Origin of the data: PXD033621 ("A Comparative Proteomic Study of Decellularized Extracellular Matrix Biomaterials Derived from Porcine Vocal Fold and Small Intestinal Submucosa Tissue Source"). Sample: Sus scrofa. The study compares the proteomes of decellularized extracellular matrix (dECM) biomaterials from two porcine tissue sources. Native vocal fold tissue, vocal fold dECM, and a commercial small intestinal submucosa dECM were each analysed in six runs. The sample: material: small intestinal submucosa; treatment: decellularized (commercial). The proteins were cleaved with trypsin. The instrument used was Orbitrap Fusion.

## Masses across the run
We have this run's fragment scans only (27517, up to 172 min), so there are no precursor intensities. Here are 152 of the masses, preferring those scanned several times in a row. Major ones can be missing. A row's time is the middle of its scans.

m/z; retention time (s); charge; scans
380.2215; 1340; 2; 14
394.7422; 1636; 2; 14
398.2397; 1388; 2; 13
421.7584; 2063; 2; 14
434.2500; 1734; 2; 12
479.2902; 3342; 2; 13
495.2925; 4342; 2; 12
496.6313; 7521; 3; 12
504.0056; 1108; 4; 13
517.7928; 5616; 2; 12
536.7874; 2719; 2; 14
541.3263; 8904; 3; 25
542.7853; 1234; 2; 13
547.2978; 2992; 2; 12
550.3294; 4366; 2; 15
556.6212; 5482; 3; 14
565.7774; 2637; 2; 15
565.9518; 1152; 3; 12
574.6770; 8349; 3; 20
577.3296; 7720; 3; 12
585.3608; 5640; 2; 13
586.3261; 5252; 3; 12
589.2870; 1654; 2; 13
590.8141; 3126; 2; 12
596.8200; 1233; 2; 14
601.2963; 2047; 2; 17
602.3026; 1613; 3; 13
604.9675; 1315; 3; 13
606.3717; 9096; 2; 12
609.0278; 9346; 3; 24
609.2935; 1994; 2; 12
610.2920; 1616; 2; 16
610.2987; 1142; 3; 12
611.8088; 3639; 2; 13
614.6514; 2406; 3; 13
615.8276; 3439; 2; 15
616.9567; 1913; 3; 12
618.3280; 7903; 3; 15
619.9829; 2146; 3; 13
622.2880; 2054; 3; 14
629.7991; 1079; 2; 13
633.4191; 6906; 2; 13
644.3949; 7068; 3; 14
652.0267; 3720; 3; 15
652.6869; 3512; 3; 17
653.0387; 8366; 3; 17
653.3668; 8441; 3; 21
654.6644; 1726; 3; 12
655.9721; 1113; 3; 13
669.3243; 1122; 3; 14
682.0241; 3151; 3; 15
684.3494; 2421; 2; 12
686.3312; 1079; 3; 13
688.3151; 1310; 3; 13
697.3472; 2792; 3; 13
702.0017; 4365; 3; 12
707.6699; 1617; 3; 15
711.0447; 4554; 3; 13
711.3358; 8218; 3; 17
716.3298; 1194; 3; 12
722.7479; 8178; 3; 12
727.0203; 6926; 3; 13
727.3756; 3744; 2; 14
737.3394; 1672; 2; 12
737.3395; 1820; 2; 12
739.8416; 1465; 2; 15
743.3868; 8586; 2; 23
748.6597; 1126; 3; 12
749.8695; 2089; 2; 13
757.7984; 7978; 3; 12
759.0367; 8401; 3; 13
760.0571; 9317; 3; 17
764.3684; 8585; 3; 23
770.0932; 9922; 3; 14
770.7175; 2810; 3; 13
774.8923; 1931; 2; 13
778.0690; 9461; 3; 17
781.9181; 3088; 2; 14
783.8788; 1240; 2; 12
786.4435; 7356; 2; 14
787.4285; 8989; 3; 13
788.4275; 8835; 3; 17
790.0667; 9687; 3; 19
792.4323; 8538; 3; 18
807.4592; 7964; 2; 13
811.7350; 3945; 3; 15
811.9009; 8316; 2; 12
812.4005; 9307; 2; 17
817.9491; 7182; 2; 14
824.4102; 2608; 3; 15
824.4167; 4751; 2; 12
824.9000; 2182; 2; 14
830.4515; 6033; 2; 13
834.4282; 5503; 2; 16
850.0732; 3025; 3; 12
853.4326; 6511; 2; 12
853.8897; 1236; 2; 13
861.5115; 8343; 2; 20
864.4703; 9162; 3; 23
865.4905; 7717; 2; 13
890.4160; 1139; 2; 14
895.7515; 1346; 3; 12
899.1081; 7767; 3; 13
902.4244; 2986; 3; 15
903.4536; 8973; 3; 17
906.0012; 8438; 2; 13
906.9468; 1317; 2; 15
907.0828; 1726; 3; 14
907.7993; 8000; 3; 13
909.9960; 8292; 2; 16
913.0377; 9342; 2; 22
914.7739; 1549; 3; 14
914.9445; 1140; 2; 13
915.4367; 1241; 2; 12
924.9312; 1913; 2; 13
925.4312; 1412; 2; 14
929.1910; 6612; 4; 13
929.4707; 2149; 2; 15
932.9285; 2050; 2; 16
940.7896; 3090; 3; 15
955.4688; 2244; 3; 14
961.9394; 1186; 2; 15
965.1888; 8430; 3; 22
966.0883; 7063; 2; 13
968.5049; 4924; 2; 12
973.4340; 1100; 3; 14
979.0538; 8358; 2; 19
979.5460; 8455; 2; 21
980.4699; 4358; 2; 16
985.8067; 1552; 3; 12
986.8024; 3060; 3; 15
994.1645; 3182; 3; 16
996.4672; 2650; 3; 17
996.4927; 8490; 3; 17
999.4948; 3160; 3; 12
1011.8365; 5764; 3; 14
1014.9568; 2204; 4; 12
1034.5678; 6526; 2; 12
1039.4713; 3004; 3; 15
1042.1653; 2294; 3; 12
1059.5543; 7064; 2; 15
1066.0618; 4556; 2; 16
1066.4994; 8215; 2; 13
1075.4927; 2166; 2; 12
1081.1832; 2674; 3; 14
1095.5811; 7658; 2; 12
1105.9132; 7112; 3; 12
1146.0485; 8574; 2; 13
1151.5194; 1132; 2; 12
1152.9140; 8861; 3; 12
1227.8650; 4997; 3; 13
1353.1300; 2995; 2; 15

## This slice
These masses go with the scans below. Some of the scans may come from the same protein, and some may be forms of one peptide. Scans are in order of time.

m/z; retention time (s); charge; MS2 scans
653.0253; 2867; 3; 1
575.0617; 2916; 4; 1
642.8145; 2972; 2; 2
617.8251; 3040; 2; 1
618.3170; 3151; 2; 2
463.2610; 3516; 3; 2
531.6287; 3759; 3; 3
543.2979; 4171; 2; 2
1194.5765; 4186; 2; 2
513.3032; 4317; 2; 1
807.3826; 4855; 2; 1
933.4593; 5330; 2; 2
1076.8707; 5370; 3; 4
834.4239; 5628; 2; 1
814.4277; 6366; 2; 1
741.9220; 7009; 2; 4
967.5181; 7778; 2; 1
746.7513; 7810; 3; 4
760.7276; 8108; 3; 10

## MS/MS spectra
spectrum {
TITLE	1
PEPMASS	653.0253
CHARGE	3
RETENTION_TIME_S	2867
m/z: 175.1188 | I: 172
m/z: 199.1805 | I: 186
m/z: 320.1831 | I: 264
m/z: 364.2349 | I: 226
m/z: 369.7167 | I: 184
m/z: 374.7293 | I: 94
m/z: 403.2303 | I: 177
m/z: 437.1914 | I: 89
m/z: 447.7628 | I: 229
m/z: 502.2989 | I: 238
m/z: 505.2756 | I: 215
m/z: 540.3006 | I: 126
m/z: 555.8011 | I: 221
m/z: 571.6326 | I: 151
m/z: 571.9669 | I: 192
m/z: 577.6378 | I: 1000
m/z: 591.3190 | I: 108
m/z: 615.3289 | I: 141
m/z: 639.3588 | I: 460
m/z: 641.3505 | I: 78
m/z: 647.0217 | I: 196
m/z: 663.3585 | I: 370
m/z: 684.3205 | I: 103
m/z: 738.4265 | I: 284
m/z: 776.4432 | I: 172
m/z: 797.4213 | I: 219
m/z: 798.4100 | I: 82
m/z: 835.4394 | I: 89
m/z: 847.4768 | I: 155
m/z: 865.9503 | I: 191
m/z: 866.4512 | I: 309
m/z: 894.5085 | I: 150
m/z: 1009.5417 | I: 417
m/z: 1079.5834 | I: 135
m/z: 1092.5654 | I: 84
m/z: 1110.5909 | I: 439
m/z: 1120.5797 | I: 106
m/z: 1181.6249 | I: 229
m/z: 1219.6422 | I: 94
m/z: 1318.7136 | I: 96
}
Top hit: IIHGNQIATN[Deamidated]GVVHVIDR
Match confidence: firm
Protein: Periostin (A0A480MR98)
Identified fragments: 175.1188 y1 +R, 403.2303 y3 +ID, 502.2989 y4 +V, 639.3588 y5 +H, 320.1831 y5++, 738.4265 y6 +V, 369.7167 y6++, 894.5085 y8 +GV, 447.7628 y8++, 1009.5417 y9 +N[Deamidated], 505.2756 y9++, 1110.5909 y10 +T, 555.8011 y10++, 1181.6249 y11 +A, 591.3190 y11++, 797.4213 y15++, 865.9503 y16++ +H, 577.6378 y16+++, 615.3289 y17+++ +I, 364.2349 b3 +IIH, 663.3585 b6 +GNQ, 776.4432 b7 +I, 847.4768 b8 +A, 1120.5797 b11 +TN[Deamidated]G, 1219.6422 b12 +V, 1318.7136 b13 +V, 199.1805 a2, 647.0217 precursor-H2O+++, 437.1914 internal HGNQ, 866.4512 y16++ isotope

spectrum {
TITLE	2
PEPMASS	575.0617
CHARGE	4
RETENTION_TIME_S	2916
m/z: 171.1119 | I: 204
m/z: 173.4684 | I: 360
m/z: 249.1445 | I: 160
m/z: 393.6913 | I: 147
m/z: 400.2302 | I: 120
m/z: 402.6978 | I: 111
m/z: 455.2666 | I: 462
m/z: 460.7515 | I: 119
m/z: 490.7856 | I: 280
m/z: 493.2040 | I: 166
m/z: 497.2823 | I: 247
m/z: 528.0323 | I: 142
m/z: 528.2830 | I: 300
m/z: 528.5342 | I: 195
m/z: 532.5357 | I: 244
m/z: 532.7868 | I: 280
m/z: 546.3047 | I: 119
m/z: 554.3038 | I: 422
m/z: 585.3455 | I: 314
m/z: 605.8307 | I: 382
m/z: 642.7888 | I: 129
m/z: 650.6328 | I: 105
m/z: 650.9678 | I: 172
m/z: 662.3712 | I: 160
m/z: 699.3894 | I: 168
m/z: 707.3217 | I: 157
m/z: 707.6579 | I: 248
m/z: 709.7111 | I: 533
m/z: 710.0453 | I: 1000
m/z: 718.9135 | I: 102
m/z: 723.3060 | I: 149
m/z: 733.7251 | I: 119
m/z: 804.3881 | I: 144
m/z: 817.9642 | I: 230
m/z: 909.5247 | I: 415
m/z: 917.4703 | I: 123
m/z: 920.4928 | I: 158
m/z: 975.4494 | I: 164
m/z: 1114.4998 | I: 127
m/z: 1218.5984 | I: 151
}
Top hit: VAPEEHPTLLTEAPLNPKANR
Match confidence: good
Protein: Actin, alpha skeletal muscle (ACTA1, P68137)
Identified fragments: 585.3455 y5, 699.3894 y6 +N, 909.5247 y8 +PL, 455.2666 y8++, 490.7856 y9++ +A, 605.8307 y11++ +TE, 662.3712 y12++ +L, 718.9135 y13++ +L, 817.9642 y15++ +PT, 709.7111 y19+++, 532.5357 y19++++, 171.1119 b2 +VA, 546.3047 y10-H2O++, 493.2040 internal PEEH, 532.7868 y19++++ isotope, 710.0453 y19+++ isotope

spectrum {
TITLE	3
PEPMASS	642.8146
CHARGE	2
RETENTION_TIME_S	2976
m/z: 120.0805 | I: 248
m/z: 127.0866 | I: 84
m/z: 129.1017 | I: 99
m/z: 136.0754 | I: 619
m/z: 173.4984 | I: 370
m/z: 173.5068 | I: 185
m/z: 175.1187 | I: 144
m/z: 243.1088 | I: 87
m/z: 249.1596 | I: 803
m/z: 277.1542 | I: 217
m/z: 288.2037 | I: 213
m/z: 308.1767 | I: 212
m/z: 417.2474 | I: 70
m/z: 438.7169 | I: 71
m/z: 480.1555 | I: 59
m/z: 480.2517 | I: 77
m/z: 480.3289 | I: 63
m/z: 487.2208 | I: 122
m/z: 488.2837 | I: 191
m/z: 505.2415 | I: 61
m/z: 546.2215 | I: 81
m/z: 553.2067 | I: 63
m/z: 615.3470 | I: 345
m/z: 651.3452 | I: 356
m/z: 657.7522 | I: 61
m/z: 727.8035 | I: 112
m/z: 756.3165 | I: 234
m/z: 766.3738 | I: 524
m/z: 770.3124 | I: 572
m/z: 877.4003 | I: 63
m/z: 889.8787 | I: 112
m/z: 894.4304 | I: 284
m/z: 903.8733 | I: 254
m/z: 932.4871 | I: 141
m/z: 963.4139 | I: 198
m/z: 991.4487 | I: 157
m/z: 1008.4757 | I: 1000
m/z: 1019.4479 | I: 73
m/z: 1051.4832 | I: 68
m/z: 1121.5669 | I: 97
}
Top hit: YLNQDYAELR
Match confidence: firm
Protein: Calpain-2 catalytic subunit (A0A8D1V4E1)
Identified fragments: 175.1187 y1 +R, 288.2037 y2 +L, 417.2474 y3 +E, 488.2837 y4 +A, 651.3452 y5 +Y, 766.3738 y6 +D, 894.4304 y7 +Q, 1008.4757 y8 +N, 1121.5669 y9 +L, 277.1542 b2 +YL, 877.4003 y7-NH3, 438.7169 y7-H2O++, 991.4487 y8-NH3, 249.1596 a2, 243.1088 internal NQ, 136.0754 imm(Y)

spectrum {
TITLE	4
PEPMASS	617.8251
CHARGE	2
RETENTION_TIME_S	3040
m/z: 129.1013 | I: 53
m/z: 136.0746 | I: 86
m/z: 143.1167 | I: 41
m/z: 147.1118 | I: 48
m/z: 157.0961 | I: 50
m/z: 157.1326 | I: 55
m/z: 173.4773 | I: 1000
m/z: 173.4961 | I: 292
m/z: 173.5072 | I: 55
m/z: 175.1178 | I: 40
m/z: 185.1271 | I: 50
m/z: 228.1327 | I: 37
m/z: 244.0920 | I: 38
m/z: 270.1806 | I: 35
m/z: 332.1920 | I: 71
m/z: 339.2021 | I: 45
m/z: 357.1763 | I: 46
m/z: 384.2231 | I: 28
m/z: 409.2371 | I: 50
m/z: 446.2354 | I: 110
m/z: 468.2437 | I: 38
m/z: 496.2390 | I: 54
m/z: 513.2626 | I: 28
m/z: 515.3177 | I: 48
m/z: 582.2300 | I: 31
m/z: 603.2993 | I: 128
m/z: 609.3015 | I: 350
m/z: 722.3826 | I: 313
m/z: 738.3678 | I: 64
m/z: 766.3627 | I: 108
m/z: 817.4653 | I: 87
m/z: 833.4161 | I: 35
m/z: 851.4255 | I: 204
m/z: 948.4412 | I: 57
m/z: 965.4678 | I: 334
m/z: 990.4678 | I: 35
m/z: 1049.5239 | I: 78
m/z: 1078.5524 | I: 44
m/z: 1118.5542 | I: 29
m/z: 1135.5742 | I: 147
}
Top hit: VGLNELYNGQK
Match confidence: firm
Protein: Periostin (A0A480MR98)
Identified fragments: 147.1118 y1 +K, 332.1920 y3 +GQ, 446.2354 y4 +N, 609.3015 y5 +Y, 722.3826 y6 +L, 851.4255 y7 +E, 965.4678 y8 +N, 1078.5524 y9 +L, 1135.5742 y10 +G, 157.0961 b2 +VG, 270.1806 b3 +L, 384.2231 b4 +N, 513.2626 b5 +E, 833.4161 y7-H2O, 948.4412 y8-NH3, 1118.5542 y10-NH3, 496.2390 b5-NH3, 129.1013 a2, 228.1327 internal LN, 244.0920 internal NE, 357.1763 internal LNE, 136.0746 imm(Y)

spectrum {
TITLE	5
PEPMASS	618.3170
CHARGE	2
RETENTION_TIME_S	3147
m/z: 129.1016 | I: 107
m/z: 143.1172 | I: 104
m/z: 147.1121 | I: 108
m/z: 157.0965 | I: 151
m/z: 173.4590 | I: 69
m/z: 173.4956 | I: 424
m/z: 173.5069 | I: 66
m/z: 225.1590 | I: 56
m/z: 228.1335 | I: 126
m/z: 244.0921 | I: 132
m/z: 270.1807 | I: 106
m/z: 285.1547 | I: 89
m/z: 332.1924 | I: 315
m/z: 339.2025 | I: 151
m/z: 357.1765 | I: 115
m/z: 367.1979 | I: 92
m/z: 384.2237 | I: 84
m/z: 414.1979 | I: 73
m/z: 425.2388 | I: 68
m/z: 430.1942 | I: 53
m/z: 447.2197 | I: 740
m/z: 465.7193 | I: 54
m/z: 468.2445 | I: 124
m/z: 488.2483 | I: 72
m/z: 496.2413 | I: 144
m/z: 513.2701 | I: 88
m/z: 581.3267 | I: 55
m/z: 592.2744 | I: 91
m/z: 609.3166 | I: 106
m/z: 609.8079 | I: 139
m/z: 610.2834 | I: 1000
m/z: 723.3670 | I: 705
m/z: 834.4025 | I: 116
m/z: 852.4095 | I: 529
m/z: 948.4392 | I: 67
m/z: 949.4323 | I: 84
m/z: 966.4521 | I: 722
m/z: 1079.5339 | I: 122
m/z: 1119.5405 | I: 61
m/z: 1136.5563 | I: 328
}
Relative to scan 4, this peptide measures about 0.98 Da heavier. Recurring here: that scan's b2, b3, b4, b5, y1 and y3. Shifted by that mass: scan 4's y4 to 447.2197, y5 to 610.2834, y6 to 723.3670, y7 to 852.4095, y8 to 966.4521.
Top hit: VGLNELYN[Deamidated]GQK
Match confidence: firm
Protein: Periostin (A0A480MR98)
Identified fragments: 147.1121 y1 +K, 332.1924 y3 +GQ, 447.2197 y4 +N[Deamidated], 610.2834 y5 +Y, 723.3670 y6 +L, 852.4095 y7 +E, 966.4521 y8 +N, 1079.5339 y9 +L, 1136.5563 y10 +G, 157.0965 b2 +VG, 270.1807 b3 +L, 384.2237 b4 +N, 513.2701 b5 +E, 430.1942 y4-NH3, 834.4025 y7-H2O, 948.4392 y8-H2O, 949.4323 y8-NH3, 1119.5405 y10-NH3, 367.1979 b4-NH3, 496.2413 b5-NH3, 129.1016 a2, 609.3166 precursor-H2O++, 609.8079 precursor-NH3++, 228.1335 internal LN, 244.0921 internal NE, 285.1547 internal GLN, 357.1765 internal LNE, 414.1979 internal GLNE

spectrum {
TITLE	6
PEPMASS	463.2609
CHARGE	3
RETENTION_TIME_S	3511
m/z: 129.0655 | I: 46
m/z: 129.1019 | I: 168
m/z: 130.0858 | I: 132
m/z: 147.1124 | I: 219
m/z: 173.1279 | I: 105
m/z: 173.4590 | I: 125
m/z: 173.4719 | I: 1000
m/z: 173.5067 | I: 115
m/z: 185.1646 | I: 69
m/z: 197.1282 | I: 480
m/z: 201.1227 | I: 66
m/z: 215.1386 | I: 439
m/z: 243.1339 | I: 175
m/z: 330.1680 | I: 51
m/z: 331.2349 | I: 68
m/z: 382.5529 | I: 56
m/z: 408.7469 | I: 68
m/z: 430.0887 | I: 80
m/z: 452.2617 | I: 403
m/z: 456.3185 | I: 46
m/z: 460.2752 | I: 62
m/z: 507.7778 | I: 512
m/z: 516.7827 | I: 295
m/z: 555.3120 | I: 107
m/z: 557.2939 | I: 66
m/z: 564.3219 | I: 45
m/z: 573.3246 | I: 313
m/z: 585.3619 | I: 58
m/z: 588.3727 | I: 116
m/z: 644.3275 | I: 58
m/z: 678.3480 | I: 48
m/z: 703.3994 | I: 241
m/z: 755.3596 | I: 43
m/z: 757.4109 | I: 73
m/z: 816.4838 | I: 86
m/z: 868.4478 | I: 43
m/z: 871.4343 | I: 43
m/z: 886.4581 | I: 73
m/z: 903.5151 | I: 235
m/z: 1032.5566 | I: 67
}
Top hit: ELLESLDKEAIK
Match confidence: firm
Protein: PZP alpha-2-macroglobulin like (PZP, A0A8D0PV72)
Identified fragments: 147.1124 y1 +K, 331.2349 y3 +AI, 460.2752 y4 +E, 588.3727 y5 +K, 703.3994 y6 +D, 816.4838 y7 +L, 408.7469 y7++, 903.5151 y8 +S, 452.2617 y8++, 1032.5566 y9 +E, 516.7827 y9++, 573.3246 y10++ +L, 382.5529 y10+++, 243.1339 b2 +EL, 129.1019 y1-H2O, 130.0858 y1-NH3, 507.7778 y9-H2O++, 564.3219 y10-H2O++, 215.1386 a2, 173.1279 internal SL-CO, 201.1227 internal SL, 330.1680 internal LES

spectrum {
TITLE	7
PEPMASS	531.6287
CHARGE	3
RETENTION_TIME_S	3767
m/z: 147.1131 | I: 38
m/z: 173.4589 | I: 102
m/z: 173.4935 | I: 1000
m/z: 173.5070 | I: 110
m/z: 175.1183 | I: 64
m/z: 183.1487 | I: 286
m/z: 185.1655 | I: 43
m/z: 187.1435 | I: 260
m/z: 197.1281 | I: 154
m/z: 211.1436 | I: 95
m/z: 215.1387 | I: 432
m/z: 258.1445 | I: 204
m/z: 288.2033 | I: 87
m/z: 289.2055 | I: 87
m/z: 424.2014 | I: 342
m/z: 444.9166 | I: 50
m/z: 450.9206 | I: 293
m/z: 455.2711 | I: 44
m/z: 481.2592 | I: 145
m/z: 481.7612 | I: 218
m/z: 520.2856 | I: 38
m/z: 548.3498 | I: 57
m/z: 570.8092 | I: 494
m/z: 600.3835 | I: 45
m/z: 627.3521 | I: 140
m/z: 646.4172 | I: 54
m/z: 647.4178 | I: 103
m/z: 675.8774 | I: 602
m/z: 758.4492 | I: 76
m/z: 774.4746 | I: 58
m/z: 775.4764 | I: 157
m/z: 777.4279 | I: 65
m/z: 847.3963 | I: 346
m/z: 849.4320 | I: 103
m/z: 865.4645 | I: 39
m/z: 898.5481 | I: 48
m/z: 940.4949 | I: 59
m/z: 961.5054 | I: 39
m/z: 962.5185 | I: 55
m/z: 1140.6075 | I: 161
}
Top hit: EIPITVYRPM[Dioxidation]ITK
Match confidence: good
Protein: a variant or close relative of Periostin (A0A480MR98)
Identified fragments: 147.1131 y1 +K, 777.4279 y6, 940.4949 y7 +Y, 520.2856 y8++ +V, 1140.6075 y9 +T, 570.8092 y9++, 627.3521 y10++ +I, 675.8774 y11++ +P, 450.9206 y11+++, 215.1387 a2

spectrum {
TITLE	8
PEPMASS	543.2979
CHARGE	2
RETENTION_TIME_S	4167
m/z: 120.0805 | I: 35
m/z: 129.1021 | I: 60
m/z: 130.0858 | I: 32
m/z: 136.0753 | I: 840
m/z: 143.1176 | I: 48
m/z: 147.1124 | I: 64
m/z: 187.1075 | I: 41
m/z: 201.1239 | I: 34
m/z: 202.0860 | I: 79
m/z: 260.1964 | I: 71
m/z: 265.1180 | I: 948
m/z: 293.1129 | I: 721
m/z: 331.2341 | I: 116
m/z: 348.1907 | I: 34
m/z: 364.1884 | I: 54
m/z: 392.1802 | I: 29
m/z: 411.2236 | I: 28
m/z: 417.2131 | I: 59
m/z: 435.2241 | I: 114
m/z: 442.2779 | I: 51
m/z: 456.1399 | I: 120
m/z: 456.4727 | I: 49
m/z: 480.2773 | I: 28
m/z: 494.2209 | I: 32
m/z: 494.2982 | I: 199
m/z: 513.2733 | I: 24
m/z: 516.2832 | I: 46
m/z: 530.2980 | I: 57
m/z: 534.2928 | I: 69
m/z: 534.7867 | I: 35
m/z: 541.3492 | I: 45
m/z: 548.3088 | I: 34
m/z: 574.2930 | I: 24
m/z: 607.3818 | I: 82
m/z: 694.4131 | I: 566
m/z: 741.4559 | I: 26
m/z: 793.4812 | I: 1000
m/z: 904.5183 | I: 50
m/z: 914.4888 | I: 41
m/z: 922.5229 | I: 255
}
Top hit: YEVSIYALK
Match confidence: firm
Protein: Fibronectin (A0A8D1YVG8)
Identified fragments: 147.1124 y1 +K, 260.1964 y2 +L, 331.2341 y3 +A, 494.2982 y4 +Y, 607.3818 y5 +I, 694.4131 y6 +S, 793.4812 y7 +V, 922.5229 y8 +E, 293.1129 b2 +YE, 392.1802 b3 +V, 129.1021 y1-H2O, 130.0858 y1-NH3, 904.5183 y8-H2O, 265.1180 a2, 364.1884 a3, 534.2928 precursor-H2O++, 534.7867 precursor-NH3++, 187.1075 internal VS, 201.1239 internal SI, 348.1907 internal IYA, 435.2241 internal SIYA, 136.0753 imm(Y)

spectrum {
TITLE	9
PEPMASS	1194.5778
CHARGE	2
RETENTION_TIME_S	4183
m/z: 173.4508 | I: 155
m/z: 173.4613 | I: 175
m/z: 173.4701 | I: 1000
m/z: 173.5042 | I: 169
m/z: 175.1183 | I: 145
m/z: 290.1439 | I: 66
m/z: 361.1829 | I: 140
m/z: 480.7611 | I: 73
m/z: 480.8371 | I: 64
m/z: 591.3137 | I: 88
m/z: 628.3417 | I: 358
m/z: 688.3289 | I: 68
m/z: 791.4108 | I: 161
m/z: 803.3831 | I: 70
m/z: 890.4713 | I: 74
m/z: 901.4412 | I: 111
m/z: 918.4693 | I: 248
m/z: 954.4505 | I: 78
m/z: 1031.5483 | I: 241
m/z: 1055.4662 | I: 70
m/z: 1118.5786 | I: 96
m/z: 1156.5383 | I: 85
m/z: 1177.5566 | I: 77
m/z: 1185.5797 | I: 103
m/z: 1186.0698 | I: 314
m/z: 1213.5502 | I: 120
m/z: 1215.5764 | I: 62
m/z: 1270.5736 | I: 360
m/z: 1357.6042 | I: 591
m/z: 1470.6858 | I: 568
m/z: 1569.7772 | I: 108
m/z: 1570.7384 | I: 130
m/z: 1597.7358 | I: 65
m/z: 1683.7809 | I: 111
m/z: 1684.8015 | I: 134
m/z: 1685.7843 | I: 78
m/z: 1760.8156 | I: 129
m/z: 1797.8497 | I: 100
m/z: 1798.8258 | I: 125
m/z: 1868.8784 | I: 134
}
Top hit: KDLYANNVLSGGTTM[Dioxidation]YPGIADR
Match confidence: good
Protein: a variant or close relative of Actin, alpha skeletal muscle (ACTA1, P68137)
Identified fragments: 175.1183 y1 +R, 290.1439 y2 +D, 361.1829 y3 +A, 628.3417 y6 +PGI, 791.4108 y7 +Y, 954.4505 y8 +M[Dioxidation], 1055.4662 y9 +T, 1156.5383 y10 +T, 1213.5502 y11 +G, 1270.5736 y12 +G, 1357.6042 y13 +S, 1470.6858 y14 +L, 1569.7772 y15 +V, 1683.7809 y16 +N, 1797.8497 y17 +N, 1868.8784 y18 +A, 591.3137 b5, 918.4693 b8 +NNV, 1031.5483 b9 +L, 1118.5786 b10 +S, 1597.7358 b15, 1760.8156 b16 +Y, 688.3289 b6-NH3, 901.4412 b8-NH3, 1215.5764 b12-NH3, 890.4713 a8, 1185.5797 precursor-H2O++, 1186.0698 precursor-NH3++

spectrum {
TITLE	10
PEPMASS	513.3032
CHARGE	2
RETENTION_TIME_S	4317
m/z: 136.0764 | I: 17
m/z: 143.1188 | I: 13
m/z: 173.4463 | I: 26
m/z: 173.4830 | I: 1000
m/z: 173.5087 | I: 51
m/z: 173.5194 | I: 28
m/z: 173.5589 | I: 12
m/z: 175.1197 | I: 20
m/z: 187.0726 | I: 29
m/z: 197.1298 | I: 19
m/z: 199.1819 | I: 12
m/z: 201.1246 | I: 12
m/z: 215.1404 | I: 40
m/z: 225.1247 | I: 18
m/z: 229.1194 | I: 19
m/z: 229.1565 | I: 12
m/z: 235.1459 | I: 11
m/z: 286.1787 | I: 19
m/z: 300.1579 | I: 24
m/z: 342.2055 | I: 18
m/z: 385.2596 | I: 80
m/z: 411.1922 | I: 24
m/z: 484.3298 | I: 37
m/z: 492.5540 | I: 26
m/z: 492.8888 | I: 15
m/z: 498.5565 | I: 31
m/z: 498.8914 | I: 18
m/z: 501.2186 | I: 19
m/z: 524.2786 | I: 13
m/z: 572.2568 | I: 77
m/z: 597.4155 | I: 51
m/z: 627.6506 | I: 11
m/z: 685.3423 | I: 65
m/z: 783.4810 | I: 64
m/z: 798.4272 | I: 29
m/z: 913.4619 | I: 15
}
Top hit: ELGELVPLR
Match confidence: firm
Protein: Nuclear mitotic apparatus protein 1 N-terminal hook domain-containing protein (A0A8D1FLA6)
Identified fragments: 175.1197 y1 +R, 385.2596 y3 +PL, 484.3298 y4 +V, 597.4155 y5 +L, 783.4810 y7 +GE, 300.1579 b3 +ELG, 225.1247 b2-H2O, 411.1922 b4-H2O, 524.2786 b5-H2O, 215.1404 a2

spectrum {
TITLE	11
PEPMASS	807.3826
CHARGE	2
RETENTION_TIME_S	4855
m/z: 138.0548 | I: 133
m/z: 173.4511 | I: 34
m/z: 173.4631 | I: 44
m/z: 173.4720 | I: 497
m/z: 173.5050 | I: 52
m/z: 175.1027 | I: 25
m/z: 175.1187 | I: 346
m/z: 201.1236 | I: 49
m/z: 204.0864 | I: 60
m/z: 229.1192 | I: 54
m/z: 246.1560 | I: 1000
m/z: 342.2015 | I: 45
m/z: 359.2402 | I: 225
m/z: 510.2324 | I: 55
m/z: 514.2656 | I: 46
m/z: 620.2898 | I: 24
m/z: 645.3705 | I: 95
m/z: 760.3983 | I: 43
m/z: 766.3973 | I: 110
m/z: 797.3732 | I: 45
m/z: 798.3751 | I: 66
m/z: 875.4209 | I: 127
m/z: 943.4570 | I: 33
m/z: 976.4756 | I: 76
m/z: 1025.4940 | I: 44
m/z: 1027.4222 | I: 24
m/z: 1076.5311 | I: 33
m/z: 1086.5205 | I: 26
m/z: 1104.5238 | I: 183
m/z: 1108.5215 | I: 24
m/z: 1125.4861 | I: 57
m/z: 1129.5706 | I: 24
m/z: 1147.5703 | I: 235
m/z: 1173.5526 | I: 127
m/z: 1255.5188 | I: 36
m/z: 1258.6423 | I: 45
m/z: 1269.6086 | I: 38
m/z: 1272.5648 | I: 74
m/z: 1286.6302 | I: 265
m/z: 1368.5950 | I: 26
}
Top hit: DLLFRDDTQC[Trioxidation]LAR
Match confidence: good
Protein: Serotransferrin (TF, P09571)
Identified fragments: 175.1187 y1 +R, 246.1560 y2 +A, 359.2402 y3 +L, 510.2324 y4 +C[Trioxidation], 1125.4861 y9, 1272.5648 y10 +F, 229.1192 b2 +DL, 342.2015 b3 +L, 645.3705 b5 +FR, 760.3983 b6 +D, 875.4209 b7 +D, 976.4756 b8 +T, 1104.5238 b9 +Q, 1255.5188 b10 +C[Trioxidation], 1368.5950 b11 +L, 1086.5205 b9-H2O, 201.1236 a2, 1076.5311 a9, 798.3751 precursor-H2O++

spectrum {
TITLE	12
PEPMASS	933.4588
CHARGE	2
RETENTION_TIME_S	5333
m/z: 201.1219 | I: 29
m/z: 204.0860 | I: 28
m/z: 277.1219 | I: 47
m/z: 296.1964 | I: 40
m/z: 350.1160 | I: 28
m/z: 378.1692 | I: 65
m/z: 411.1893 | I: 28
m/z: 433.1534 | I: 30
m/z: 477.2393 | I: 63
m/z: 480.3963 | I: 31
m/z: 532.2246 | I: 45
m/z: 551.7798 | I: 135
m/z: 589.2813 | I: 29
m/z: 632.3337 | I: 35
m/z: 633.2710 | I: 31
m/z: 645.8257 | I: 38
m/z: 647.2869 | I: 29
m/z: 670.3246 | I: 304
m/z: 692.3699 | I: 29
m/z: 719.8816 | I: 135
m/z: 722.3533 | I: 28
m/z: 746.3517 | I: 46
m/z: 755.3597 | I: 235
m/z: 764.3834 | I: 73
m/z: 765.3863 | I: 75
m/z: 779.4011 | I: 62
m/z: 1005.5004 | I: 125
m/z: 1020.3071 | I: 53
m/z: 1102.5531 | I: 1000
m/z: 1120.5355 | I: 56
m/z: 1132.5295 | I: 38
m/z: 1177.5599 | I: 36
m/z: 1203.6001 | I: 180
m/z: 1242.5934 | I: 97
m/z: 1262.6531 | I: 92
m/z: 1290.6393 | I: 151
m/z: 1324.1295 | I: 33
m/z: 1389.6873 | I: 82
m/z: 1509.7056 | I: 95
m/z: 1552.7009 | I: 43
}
Top hit: VTIM[Dioxidation]WTPPESPVTGYR
Match confidence: good
Protein: Fibronectin (A0A8D1YVG8)
Identified fragments: 692.3699 y6, 779.4011 y7 +S, 1005.5004 y9 +PE, 1102.5531 y10 +P, 551.7798 y10++, 1203.6001 y11 +T, 1389.6873 y12 +W, 1552.7009 y13 +M[Dioxidation], 201.1219 b2 +VT, 477.2393 b4 +IM[Dioxidation], 296.1964 b3-H2O, 746.3517 b6-H2O, 277.1219 internal IM[Dioxidation], 350.1160 internal M[Dioxidation]W, 378.1692 internal TIM[Dioxidation], 411.1893 internal PPES

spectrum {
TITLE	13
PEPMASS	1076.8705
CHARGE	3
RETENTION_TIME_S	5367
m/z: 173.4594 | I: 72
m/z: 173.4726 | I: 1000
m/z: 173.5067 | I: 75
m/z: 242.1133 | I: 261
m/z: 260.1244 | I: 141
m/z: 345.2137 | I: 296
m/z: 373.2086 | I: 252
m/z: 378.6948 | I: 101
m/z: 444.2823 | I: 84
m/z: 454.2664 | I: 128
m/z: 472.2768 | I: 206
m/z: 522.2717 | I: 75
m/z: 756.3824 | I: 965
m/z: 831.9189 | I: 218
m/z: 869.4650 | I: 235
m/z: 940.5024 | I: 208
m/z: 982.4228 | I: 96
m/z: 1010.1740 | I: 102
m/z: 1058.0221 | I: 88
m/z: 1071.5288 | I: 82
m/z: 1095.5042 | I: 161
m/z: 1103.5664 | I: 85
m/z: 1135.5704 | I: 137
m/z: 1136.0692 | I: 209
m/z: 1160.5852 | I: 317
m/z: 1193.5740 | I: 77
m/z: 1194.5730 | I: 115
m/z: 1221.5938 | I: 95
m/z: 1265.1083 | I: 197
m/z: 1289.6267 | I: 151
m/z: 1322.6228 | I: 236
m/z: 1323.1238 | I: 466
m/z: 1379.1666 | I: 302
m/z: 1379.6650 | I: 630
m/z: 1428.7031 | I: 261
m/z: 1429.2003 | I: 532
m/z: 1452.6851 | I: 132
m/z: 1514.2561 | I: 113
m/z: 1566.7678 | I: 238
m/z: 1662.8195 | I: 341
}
Top hit: TTGIVLDSGDGVTHNVPIYEGYALPHAIM[Dioxidation]R
Match confidence: good
Protein: Actin, alpha skeletal muscle (ACTA1, P68137)
Identified fragments: 522.2717 y4, 756.3824 y6 +PH, 378.6948 y6++, 869.4650 y7 +L, 940.5024 y8 +A, 1103.5664 y9 +Y, 1160.5852 y10 +G, 1289.6267 y11 +E, 1452.6851 y12 +Y, 1662.8195 y14 +PI, 831.9189 y14++, 1135.5704 y20++, 1221.5938 y22++ +GD, 1265.1083 y23++ +S, 1322.6228 y24++ +D, 1379.1666 y25++ +L, 1428.7031 y26++ +V, 260.1244 b3 +TTG, 373.2086 b4 +I, 472.2768 b5 +V, 1566.7678 b16, 242.1133 b3-H2O, 454.2664 b5-H2O, 345.2137 a4, 444.2823 a5, 1136.0692 y20++ isotope, 1323.1238 y24++ isotope, 1379.6650 y25++ isotope, 1429.2003 y26++ isotope

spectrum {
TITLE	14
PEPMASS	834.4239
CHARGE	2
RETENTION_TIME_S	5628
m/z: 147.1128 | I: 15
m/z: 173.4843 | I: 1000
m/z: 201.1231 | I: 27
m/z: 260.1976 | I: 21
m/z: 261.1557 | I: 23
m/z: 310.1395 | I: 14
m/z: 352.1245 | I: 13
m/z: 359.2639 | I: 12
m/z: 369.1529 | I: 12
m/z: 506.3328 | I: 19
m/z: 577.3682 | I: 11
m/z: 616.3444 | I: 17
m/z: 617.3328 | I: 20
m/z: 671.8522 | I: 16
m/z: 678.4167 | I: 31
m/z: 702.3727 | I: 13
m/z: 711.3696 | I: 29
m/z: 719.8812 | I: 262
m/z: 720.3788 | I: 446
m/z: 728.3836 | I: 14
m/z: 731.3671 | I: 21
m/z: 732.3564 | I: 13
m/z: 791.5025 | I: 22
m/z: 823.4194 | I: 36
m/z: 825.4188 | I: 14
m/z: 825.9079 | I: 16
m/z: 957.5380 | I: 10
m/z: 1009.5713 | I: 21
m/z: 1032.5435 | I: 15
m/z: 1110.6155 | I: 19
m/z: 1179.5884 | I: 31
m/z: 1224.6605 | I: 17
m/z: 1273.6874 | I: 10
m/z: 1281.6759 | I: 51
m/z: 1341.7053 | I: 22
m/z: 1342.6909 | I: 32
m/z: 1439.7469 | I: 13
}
Top hit: GGGSQGNTW[Dioxidation]LTAFVLK
Match confidence: tentative
Protein: PZP alpha-2-macroglobulin like (PZP, A0A8D0PV72), if the peptide is right
Identified fragments: 147.1128 y1 +K, 260.1976 y2 +L, 359.2639 y3 +V, 506.3328 y4 +F, 577.3682 y5 +A, 678.4167 y6 +T, 791.5025 y7 +L, 1009.5713 y8 +W[Dioxidation], 1110.6155 y9 +T, 1224.6605 y10 +N, 1281.6759 y11 +G, 369.1529 b5-H2O, 825.4188 precursor-H2O++, 825.9079 precursor-NH3++

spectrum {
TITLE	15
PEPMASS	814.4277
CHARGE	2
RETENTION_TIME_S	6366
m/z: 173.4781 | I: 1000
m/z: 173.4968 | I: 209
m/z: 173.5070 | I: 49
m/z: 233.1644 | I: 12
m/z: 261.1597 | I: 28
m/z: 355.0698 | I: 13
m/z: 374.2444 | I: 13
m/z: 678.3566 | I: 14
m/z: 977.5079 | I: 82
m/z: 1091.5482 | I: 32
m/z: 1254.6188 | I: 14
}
Top hit: LFLYNPTTGEFLGR
Match confidence: good
Protein: Sodium/potassium-transporting ATPase subunit beta (ATP1B3, A0A8D0VNA1)
Identified fragments: 678.3566 y6, 977.5079 y9 +PTT, 1091.5482 y10 +N, 1254.6188 y11 +Y, 261.1597 b2 +LF, 374.2444 b3 +L, 233.1644 a2

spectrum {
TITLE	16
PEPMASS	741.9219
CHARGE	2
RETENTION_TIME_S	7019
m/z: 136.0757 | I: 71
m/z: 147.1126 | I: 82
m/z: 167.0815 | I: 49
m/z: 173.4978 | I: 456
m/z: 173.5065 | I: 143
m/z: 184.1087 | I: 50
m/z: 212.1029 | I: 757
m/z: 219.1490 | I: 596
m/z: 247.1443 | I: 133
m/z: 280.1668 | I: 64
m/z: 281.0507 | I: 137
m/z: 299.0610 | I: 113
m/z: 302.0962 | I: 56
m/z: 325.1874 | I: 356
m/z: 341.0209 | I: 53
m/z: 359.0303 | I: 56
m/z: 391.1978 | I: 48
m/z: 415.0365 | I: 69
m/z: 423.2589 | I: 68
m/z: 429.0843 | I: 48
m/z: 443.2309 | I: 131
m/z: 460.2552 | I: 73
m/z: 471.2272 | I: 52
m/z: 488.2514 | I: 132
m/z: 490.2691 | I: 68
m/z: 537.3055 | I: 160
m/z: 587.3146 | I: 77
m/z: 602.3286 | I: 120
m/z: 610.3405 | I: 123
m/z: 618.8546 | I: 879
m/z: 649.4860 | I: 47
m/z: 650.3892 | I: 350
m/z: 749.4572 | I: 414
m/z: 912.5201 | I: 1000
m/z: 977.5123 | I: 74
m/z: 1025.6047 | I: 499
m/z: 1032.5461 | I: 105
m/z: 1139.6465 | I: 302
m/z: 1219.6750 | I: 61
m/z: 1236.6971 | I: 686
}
Top hit: FVPNIYVLNYLK
Match confidence: firm
Protein: PZP alpha-2-macroglobulin like (PZP, A0A8D0PV72)
Identified fragments: 147.1126 y1 +K, 423.2589 y3 +YL, 537.3055 y4 +N, 650.3892 y5 +L, 749.4572 y6 +V, 912.5201 y7 +Y, 1025.6047 y8 +I, 1139.6465 y9 +N, 1236.6971 y10 +P, 618.8546 y10++, 247.1443 b2 +FV, 1219.6750 y10-NH3, 610.3405 y10-NH3++, 219.1490 a2, 184.1087 internal PN-CO, 212.1029 internal PN, 325.1874 internal PNI, 391.1978 internal NIY, 488.2514 internal PNIY, 490.2691 internal NIYV, 136.0757 imm(Y)

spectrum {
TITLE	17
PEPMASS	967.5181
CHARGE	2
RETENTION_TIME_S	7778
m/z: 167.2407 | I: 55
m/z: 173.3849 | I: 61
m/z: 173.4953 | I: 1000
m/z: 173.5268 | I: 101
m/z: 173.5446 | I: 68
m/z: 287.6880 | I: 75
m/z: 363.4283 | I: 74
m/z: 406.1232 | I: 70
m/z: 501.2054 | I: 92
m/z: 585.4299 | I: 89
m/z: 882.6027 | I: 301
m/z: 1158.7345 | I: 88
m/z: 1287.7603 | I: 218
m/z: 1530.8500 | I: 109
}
Top hit: FGAQNEEM[Dioxidation]LPSILVLLK
Match confidence: tentative
Protein: Coatomer subunit gamma (A0A8D0RMQ5), if the peptide is right
Identified fragments: 585.4299 y5, 882.6027 y8 +PSI, 1158.7345 y10 +M[Dioxidation]L, 1287.7603 y11 +E, 1530.8500 y13 +NE, 501.2054 b5-NH3

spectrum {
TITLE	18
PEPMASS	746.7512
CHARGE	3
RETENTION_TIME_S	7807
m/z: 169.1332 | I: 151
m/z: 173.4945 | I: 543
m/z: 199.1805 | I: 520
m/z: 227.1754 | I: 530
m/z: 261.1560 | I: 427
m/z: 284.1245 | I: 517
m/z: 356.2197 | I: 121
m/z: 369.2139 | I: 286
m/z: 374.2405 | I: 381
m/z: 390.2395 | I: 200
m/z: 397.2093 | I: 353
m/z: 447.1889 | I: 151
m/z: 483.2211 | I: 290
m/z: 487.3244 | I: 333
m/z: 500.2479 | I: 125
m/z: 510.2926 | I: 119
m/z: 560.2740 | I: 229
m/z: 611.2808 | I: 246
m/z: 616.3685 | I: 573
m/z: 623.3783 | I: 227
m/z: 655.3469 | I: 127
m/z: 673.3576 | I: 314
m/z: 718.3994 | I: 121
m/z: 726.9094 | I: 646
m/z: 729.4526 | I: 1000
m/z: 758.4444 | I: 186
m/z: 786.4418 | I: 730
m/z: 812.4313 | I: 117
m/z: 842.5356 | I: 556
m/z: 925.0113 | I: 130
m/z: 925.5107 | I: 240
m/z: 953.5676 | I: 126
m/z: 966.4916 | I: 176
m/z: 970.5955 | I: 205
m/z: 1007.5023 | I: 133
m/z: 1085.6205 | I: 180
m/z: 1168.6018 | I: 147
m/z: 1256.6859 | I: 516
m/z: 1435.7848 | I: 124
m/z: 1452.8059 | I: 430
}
Top hit: LLYPADIPVGNDQLLEILNK
Match confidence: firm
Protein: Periostin (A0A480MR98)
Identified fragments: 261.1560 y2 +NK, 374.2405 y3 +L, 487.3244 y4 +I, 616.3685 y5 +E, 729.4526 y6 +L, 842.5356 y7 +L, 970.5955 y8 +Q, 1085.6205 y9 +D, 1256.6859 y11 +GN, 1452.8059 y13 +PV, 726.9094 y13++, 925.0113 y17++, 227.1754 b2 +LL, 390.2395 b3 +Y, 673.3576 b6 +PAD, 786.4418 b7 +I, 953.5676 y8-NH3, 1435.7848 y13-NH3, 718.3994 y13-NH3++, 655.3469 b6-H2O, 199.1805 a2, 758.4444 a7, 284.1245 internal PAD, 356.2197 internal LLE, 397.2093 internal PADI, 447.1889 internal YPAD, 483.2211 internal PVGND, 611.2808 internal PVGNDQ, 925.5107 y17++ isotope

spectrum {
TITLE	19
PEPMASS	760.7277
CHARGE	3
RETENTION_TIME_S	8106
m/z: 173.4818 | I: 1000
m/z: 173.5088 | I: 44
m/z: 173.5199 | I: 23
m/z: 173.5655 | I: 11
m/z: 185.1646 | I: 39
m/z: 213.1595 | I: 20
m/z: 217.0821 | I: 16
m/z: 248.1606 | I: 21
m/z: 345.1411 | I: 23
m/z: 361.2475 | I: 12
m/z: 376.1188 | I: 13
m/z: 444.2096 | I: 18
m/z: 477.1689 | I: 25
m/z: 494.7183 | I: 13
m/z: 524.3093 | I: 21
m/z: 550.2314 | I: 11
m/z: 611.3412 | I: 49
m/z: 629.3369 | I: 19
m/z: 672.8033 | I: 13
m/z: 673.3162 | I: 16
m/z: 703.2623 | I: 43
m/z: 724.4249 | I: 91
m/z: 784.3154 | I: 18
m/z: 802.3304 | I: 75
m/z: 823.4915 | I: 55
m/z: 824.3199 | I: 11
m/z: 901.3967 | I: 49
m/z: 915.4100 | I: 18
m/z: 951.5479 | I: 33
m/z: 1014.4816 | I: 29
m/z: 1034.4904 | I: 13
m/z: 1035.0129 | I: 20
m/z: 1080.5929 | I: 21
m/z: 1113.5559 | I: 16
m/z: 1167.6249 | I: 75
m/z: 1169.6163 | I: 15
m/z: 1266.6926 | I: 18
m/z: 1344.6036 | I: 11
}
Top hit: LVPDM[Oxidation]TP[Oxidation]EVVSEQVISYLTK
Match confidence: tentative
Next best: LVP[Oxidation]DMTP[Oxidation]EVVSEQVISYLTK - speculative; LVP[Oxidation]DM[Oxidation]TPEVVSEQVISYLTK - speculative
Positional isomers that this scan does not fully resolve.
Protein: Cytosolic non-specific dipeptidase (CNDP2, F1SNL7), if the peptide is right
Identified fragments for the first candidate: 248.1606 y2 +TK, 361.2475 y3 +L, 524.3093 y4 +Y, 611.3412 y5 +S, 724.4249 y6 +I, 823.4915 y7 +V, 951.5479 y8 +Q, 1080.5929 y9 +E, 1167.6249 y10 +S, 1266.6926 y11 +V, 213.1595 b2 +LV, 673.3162 b6, 915.4100 b8 +P[Oxidation]E, 1014.4816 b9 +V, 1113.5559 b10 +V, 185.1646 a2, 345.1411 internal SEQ, 444.2096 internal VSEQ, 703.2623 internal PDM[Oxidation]TP[Oxidation]E

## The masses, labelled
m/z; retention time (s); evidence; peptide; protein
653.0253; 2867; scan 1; IIHGNQIATN[Deamidated]GVVHVIDR; Periostin (A0A480MR98)
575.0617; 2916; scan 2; VAPEEHPTLLTEAPLNPKANR; ACTA1
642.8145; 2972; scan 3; YLNQDYAELR; Calpain-2 catalytic subunit (A0A8D1V4E1)
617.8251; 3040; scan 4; VGLNELYNGQK; Periostin (A0A480MR98)
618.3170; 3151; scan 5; VGLNELYN[Deamidated]GQK; Periostin (A0A480MR98)
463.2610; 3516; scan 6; ELLESLDKEAIK; PZP
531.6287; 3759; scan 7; EIPITVYRPM[Dioxidation]ITK; a variant or close relative of Periostin (A0A480MR98)
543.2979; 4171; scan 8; YEVSIYALK; Fibronectin (A0A8D1YVG8)
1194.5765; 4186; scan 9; KDLYANNVLSGGTTM[Dioxidation]YPGIADR; a variant or close relative of ACTA1
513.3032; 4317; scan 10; ELGELVPLR; Nuclear mitotic apparatus protein 1 N-terminal hook domain-containing protein (A0A8D1FLA6)
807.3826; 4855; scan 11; DLLFRDDTQC[Trioxidation]LAR; TF
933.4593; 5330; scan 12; VTIM[Dioxidation]WTPPESPVTGYR; Fibronectin (A0A8D1YVG8)
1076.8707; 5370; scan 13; TTGIVLDSGDGVTHNVPIYEGYALPHAIM[Dioxidation]R; ACTA1
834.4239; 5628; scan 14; GGGSQGNTW[Dioxidation]LTAFVLK (only a guess); PZP, if the peptide is right
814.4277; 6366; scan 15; LFLYNPTTGEFLGR; ATP1B3
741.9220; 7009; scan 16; FVPNIYVLNYLK; PZP
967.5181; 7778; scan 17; FGAQNEEM[Dioxidation]LPSILVLLK (only a guess); Coatomer subunit gamma (A0A8D0RMQ5), if the peptide is right
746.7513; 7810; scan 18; LLYPADIPVGNDQLLEILNK; Periostin (A0A480MR98)
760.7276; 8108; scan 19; LVPDM[Oxidation]TP[Oxidation]EVVSEQVISYLTK (only a guess); CNDP2, if the peptide is right

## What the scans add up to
- Scans 1, 4, 5, 7 and 18: 4 peptides of Periostin (A0A480MR98) or of its close relatives.
- Scans 2, 9 and 13: 3 peptides of Actin, alpha skeletal muscle (ACTA1, P68137) or of its close relatives.
- Scans 6 and 16: 2 peptides of PZP alpha-2-macroglobulin like (PZP, A0A8D0PV72). These scans cover residues 1031-1042 and 1215-1226 of its 1526 residues. Scan 14 may belong here too.
- Scans 8 and 12: 2 peptides of Fibronectin (A0A8D1YVG8). These scans cover residues 924-939 and 1789-1797 of its 2339 residues.